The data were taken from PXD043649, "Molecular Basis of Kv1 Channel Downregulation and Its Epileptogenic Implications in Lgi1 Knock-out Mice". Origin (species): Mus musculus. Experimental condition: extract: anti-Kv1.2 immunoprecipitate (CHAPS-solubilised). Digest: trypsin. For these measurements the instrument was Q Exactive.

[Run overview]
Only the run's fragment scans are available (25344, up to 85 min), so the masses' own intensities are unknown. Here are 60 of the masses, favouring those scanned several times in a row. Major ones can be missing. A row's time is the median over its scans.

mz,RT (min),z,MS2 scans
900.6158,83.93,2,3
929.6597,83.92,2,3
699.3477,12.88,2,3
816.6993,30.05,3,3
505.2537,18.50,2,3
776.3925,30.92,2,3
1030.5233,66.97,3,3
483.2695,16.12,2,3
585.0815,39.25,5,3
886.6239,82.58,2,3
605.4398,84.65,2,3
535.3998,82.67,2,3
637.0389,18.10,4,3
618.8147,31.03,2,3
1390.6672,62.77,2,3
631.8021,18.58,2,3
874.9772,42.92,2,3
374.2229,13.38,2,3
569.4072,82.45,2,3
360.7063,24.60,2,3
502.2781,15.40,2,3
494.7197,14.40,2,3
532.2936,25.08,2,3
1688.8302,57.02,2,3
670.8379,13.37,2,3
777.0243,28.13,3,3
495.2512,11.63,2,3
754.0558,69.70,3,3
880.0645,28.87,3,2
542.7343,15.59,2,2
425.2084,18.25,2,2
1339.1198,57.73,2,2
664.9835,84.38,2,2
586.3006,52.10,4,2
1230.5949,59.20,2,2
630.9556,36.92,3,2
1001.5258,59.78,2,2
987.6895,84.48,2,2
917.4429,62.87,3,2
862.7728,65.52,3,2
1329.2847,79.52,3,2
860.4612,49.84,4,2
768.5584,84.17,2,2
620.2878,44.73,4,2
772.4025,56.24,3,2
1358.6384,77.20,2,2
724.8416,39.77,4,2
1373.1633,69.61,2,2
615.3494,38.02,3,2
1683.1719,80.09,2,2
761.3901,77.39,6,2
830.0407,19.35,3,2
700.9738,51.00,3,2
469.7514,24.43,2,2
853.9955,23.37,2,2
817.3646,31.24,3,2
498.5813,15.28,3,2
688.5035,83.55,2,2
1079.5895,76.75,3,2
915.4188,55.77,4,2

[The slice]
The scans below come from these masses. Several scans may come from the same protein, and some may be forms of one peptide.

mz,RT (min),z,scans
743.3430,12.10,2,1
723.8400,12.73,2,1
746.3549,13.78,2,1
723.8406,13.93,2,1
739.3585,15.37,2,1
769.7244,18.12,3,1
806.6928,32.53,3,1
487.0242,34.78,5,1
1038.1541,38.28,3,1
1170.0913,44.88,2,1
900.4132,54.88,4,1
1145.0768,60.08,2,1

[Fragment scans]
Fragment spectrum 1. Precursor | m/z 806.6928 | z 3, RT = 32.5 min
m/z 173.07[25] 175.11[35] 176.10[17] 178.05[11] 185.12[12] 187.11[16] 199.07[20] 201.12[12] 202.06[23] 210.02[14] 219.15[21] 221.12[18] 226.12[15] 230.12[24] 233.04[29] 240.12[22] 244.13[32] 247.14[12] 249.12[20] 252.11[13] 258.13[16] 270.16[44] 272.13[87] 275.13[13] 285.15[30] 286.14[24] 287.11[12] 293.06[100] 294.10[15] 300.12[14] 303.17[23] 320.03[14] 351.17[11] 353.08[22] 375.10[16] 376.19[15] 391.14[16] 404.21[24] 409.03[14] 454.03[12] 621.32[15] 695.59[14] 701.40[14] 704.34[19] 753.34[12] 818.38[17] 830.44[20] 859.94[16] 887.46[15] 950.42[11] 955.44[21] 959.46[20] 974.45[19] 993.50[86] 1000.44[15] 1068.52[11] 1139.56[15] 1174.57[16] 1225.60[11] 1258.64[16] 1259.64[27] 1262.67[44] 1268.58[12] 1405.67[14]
First choice: GDVFTC[Carbamidomethyl]SVM[Oxidation]HEALHNHYTQK[Formyl] - 0.65 or GDVFTC[Carbamidomethyl]SVM[Oxidation]HEALHNHYT[Formyl]QK - 0.05 or anything else - 0.30
What each peak is (best match): a3 = 244.13 | b3 = 272.13 | y2-NH3 = 286.14 | y2 = 303.17 | y3 = 404.21 | y5 = 704.34 | y6 = 818.38 | y7 = 955.44 | y16(2+) = 1000.44 | y8 = 1068.52 | y9 = 1139.56 | y11 = 1405.67

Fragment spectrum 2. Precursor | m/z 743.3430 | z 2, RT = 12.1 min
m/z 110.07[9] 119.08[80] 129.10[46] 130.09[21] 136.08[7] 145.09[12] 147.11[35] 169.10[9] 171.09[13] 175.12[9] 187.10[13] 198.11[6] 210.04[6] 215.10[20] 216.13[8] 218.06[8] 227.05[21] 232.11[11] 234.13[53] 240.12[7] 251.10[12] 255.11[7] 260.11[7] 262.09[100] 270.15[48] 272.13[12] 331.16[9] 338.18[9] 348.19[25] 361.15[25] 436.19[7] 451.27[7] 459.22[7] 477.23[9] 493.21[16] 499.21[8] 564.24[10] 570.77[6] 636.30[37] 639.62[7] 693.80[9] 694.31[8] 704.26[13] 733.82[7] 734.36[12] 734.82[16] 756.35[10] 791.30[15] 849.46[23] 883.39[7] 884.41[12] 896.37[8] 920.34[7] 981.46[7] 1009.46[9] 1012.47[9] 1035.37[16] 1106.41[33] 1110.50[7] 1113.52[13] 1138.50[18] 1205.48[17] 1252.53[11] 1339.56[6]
First choice: unidentified

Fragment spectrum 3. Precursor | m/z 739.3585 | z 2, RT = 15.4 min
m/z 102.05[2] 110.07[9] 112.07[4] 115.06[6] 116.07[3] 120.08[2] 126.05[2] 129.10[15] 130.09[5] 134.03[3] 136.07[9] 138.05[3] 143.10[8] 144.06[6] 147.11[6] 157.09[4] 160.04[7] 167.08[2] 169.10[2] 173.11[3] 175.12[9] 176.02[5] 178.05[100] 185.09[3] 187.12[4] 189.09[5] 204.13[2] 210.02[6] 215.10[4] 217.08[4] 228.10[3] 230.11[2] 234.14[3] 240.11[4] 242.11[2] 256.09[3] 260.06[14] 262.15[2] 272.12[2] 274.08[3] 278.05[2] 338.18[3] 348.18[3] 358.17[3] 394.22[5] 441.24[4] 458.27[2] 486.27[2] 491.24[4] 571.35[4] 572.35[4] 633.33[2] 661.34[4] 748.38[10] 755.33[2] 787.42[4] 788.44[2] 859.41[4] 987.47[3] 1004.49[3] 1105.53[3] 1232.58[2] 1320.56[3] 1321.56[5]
First choice: VDGTTQQSGIE[Methyl]NSK - 0.40 or anything else - 0.60
What each peak is: y1-NH3 = 130.09 | y1 = 147.11 | b2 = 215.10 | y2 = 234.14 | b3 = 272.12 | y3 = 348.18 | y4 = 491.24 | y6 = 661.34 | y7 = 748.38 | y8-NH3 = 859.41 | b10 = 987.47 | y9 = 1004.49 | y10 = 1105.53

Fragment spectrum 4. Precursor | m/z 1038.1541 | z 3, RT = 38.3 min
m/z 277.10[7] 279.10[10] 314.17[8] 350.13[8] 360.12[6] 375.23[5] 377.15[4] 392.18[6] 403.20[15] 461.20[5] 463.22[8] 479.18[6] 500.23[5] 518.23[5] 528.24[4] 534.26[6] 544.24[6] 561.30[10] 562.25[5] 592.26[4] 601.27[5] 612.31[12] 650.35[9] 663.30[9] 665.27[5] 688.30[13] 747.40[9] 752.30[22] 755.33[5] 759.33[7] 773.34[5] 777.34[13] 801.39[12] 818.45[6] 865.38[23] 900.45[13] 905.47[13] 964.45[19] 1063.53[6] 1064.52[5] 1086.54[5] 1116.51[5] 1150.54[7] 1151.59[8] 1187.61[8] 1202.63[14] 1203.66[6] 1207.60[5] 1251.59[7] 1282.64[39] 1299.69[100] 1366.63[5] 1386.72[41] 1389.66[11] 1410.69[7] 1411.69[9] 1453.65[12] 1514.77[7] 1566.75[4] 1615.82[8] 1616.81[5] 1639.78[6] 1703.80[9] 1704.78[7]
First choice: VIYEAELSQM[Oxidation]QTHISDTSVVLSM[Oxidation]DNNR - 0.99
What each peak is: internal AEL = 314.17 | internal M[Oxidation]QT = 377.15 | y3 = 403.20 | y4 = 518.23 | y5-CH4SO = 601.27 | y5 = 665.27 | y6-CH4SO = 688.30 | y6 = 752.30 | y7-CH4SO = 801.39 | y7 = 865.38 | y8-CH4SO = 900.45 | b8 = 905.47 | y8 = 964.45 | y9 = 1063.53 | y10 = 1150.54 | y11-CH4SO = 1187.61 | y11 = 1251.59 | y12 = 1366.63 | y13-CH4SO = 1389.66 | y13 = 1453.65 | y14 = 1566.75 | y15 = 1703.80

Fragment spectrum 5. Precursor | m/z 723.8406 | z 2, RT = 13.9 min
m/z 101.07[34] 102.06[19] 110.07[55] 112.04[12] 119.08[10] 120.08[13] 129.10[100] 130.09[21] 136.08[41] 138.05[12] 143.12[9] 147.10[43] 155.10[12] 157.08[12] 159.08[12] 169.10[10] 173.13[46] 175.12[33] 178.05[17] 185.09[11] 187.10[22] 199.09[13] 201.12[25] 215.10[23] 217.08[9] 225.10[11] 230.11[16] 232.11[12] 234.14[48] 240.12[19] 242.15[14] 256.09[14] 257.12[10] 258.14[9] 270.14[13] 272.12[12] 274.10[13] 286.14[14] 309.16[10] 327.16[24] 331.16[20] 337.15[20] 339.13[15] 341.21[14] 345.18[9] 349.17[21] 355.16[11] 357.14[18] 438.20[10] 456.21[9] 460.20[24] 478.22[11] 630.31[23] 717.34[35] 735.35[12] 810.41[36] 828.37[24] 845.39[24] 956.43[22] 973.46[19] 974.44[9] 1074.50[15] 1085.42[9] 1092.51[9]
First choice: VDGTTQQSGIEN[Ammonia-loss]SK - 0.75 or anything else - 0.25
What each peak is: Imm-Q = 101.07 | Imm-E = 102.06 | y1-NH3 = 130.09 | b2 = 215.10 | y2 = 234.14 | internal DGT-H2O = 256.09 | internal SGI = 258.14 | b3 = 272.12 | internal DGT = 274.10 | y3 = 331.16 | b4-H2O = 355.16 | b5-H2O = 456.21 | y4 = 460.20 | y6 = 630.31 | y7 = 717.34 | y8-NH3 = 828.37 | y8 = 845.39 | y9-NH3 = 956.43 | y9 = 973.46 | y10 = 1074.50

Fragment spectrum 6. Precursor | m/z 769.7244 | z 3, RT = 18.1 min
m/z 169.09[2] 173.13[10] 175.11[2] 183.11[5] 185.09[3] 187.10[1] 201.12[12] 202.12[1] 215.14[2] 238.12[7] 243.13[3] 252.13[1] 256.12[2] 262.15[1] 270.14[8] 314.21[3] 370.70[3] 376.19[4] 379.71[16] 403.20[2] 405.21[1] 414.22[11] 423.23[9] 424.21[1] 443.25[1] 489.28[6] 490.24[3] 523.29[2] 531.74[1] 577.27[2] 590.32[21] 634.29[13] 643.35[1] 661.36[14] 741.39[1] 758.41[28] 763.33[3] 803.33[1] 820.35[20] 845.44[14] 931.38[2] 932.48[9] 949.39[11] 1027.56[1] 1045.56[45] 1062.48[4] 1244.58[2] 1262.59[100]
First choice: unknown

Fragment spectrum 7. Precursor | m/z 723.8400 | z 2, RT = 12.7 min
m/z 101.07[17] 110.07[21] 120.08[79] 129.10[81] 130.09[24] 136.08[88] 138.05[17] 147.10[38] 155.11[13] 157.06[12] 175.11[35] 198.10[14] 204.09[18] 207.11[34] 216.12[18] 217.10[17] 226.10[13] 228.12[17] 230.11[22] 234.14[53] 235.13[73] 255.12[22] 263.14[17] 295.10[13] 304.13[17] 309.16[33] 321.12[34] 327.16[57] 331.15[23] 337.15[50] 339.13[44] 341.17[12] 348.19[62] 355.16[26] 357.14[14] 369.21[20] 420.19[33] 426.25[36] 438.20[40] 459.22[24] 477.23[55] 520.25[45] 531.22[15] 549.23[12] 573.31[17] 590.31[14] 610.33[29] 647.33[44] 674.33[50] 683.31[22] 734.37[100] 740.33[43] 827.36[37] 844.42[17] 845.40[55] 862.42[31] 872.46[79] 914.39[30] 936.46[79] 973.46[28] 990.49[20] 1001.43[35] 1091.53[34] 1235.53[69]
First choice: no confident match

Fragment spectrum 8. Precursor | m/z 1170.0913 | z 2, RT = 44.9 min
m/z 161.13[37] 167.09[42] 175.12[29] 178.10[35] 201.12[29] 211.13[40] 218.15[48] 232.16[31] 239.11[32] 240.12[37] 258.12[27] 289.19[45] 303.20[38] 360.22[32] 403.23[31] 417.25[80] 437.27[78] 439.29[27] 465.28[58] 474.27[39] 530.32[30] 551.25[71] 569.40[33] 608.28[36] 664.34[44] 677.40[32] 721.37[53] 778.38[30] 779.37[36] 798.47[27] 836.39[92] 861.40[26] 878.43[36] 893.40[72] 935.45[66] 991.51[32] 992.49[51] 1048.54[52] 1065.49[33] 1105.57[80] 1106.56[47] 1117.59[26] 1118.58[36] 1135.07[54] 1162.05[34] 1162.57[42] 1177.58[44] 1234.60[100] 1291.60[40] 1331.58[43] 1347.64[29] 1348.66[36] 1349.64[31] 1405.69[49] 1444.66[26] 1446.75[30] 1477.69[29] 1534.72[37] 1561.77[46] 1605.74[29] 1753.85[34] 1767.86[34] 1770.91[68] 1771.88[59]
First choice: no reliable match

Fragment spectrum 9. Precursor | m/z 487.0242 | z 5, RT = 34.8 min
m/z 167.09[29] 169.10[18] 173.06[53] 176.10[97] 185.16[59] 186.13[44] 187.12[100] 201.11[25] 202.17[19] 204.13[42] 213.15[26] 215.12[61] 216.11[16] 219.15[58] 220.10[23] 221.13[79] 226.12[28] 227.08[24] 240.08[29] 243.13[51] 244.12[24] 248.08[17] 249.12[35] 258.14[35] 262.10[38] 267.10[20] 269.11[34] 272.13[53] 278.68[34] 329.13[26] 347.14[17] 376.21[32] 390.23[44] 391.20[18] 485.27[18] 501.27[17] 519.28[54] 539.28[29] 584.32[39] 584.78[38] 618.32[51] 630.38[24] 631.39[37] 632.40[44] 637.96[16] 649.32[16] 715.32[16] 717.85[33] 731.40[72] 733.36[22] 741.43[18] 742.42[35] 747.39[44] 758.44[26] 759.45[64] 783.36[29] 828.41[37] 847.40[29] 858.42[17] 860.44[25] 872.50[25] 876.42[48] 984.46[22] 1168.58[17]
First choice: GDVFTC[Carbamidomethyl]SVMHEALHNH[Carbamidomethyl]YTQK - 0.40 or anything else - 0.60
What each peak is: y4 = 539.28 | y15(3+) = 637.96 | y10(2+) = 649.32 | y11(2+) = 717.85 | y5 = 733.36 | y12(2+) = 783.36 | y6 = 847.40 | y14(2+) = 876.42 | y7 = 984.46 | y9 = 1168.58

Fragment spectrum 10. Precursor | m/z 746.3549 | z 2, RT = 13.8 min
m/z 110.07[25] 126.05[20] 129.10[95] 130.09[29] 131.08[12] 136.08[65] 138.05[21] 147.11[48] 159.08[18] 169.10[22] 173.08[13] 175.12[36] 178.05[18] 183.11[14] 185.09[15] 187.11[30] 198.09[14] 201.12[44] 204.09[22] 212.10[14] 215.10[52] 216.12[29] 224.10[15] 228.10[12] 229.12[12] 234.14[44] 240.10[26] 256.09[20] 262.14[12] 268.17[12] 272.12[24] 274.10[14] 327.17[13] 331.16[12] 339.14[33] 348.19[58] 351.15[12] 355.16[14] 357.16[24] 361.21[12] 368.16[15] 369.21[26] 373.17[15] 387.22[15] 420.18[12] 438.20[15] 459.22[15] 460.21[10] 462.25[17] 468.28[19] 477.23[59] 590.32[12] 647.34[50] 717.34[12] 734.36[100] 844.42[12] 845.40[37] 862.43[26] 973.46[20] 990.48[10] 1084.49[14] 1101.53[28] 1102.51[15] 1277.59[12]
First choice: VDGTT[Formyl]QQSGIENSK - 0.90
What each peak is: y1-NH3 = 130.09 | internal GT-CO = 131.08 | y1 = 147.11 | internal GT = 159.08 | a2 = 187.11 | b2 = 215.10 | y2 = 234.14 | internal DGT-H2O = 256.09 | b3 = 272.12 | internal DGT = 274.10 | y3-NH3 = 331.16 | y3 = 348.19 | b4-H2O = 355.16 | b4 = 373.17 | y4-H2O = 459.22 | y4-NH3 = 460.21 | y4 = 477.23 | y5 = 590.32 | y6 = 647.34 | y7-NH3 = 717.34 | y7 = 734.36 | y8-H2O = 844.42 | y8-NH3 = 845.40 | y8 = 862.43 | y9-NH3 = 973.46 | y9 = 990.48 | y10-H2O = 1101.53 | y10-NH3 = 1102.51 | y12 = 1277.59

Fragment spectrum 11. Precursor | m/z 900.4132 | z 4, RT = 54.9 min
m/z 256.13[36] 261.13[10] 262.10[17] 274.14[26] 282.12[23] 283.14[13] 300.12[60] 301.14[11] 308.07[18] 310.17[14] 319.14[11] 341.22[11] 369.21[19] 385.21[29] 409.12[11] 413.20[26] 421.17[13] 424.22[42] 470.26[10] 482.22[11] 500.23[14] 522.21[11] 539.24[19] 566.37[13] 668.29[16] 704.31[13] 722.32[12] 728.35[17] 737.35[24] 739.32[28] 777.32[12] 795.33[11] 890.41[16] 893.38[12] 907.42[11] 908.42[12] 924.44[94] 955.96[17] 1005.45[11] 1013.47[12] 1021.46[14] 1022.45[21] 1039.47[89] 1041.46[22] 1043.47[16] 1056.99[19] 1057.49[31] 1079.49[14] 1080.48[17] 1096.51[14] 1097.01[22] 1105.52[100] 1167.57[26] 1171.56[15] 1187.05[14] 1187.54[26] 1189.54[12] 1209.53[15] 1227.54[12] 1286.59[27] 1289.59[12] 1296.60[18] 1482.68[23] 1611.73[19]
First choice: SVSLTC[Carbamidomethyl]M[Oxidation]INGFYPSDISVEWEKN[Deamidated]GKAEDNYK - 0.99
What each peak is: b3-H2O = 256.13 | internal M[Oxidation]I = 261.13 | b3 = 274.14 | internal PSD = 300.12 | internal C[Carbamidomethyl]M[Oxidation] = 308.07 | internal NGF = 319.14 | b4-H2O = 369.21 | internal TC[Carbamidomethyl]M[Oxidation] = 409.12 | internal PSDI = 413.20 | y3 = 424.22 | b5-H2O = 470.26 | internal PSDIS = 500.23 | internal LTC[Carbamidomethyl]M[Oxidation] = 522.21 | y4 = 539.24 | y5 = 668.29 | y19(3+) = 737.35 | y6 = 739.32 | b7-H2O = 777.32 | b7 = 795.33 | b8-H2O = 890.41 | y8-NH3 = 907.42 | b8 = 908.42 | y8 = 924.44 | y16(2+) = 955.96 | b9-NH3 = 1005.45 | y17(2+) = 1013.47 | y9-H2O = 1021.46 | b9 = 1022.45 | y9 = 1039.47 | y18(2+) = 1056.99 | y18(2+) M+1 = 1057.49 | b10 = 1079.49 | y19-H2O(2+) = 1096.51 | y19-NH3(2+) = 1097.01 | y19(2+) = 1105.52 | y10 = 1167.57 | y20(2+) = 1187.05 | b11-NH3 = 1209.53 | y11 = 1296.60 | y12 = 1482.68 | y13 = 1611.73

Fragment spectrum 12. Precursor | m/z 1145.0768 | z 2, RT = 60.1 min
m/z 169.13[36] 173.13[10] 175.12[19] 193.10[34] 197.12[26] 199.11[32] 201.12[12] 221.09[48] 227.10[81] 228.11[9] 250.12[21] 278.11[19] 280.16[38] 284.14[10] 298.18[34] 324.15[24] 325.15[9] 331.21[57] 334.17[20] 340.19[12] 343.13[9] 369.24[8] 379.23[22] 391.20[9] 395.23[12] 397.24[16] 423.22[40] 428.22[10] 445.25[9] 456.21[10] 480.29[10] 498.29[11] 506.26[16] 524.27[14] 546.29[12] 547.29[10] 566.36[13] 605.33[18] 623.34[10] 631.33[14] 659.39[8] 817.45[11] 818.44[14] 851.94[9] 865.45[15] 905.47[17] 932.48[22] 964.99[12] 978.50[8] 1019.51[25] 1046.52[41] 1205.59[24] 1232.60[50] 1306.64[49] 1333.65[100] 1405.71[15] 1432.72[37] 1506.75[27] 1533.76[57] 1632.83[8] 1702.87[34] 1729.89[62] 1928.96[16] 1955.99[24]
First choice: GYLPEPVTVTWNS[Formyl]GTLTNGVR - 0.85 or anything else - 0.15
What each peak is: internal VT-CO = 173.13 | y1 = 175.12 | a2 = 193.10 | internal PE-CO = 199.11 | internal VT = 201.12 | b2 = 221.09 | internal PE = 227.10 | internal PVT-H2O = 280.16 | internal PVT = 298.18 | internal PEP = 324.15 | y3 = 331.21 | b3 = 334.17 | internal LPE = 340.19 | internal PVTV = 397.24 | internal PEPV = 423.22 | y4 = 445.25 | internal PVTVT = 498.29 | internal PEPVT = 524.27 | y5 = 546.29 | internal PEPVTV = 623.34 | y6 = 659.39 | y8 = 817.45 | y16(2+) = 865.45 | y9 = 932.48 | y18(2+) = 978.50 | y10 = 1046.52 | y11 = 1232.60 | y12 = 1333.65 | y13 = 1432.72 | y14 = 1533.76 | y15 = 1632.83 | y16 = 1729.89 | y18 = 1955.99

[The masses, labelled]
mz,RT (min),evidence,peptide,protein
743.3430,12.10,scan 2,unassigned,-
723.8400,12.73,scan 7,unassigned,-
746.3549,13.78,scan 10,VDGTT[Formyl]QQSGIENSK,-
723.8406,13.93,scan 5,VDGTTQQSGIEN[Ammonia-loss]SK (uncertain),-
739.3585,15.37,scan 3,VDGTTQQSGIE[Methyl]NSK (only a guess),-
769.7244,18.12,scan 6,unassigned,-
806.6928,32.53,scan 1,GDVFTC[Carbamidomethyl]SVM[Oxidation]HEALHNHYTQK[Formyl] (uncertain),-
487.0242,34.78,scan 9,GDVFTC[Carbamidomethyl]SVMHEALHNH[Carbamidomethyl]YTQK (only a guess),-
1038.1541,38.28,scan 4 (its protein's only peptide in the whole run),VIYEAELSQM[Oxidation]QTHISDTSVVLSM[Oxidation]DNNR,"Krt6b (or a close relative), a contaminant (rests on one peptide)"
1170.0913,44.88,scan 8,unassigned,-
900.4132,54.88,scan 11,SVSLTC[Carbamidomethyl]M[Oxidation]INGFYPSDISVEWEKN[Deamidated]GKAEDNYK,-
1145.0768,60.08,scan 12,GYLPEPVTVTWNS[Formyl]GTLTNGVR,-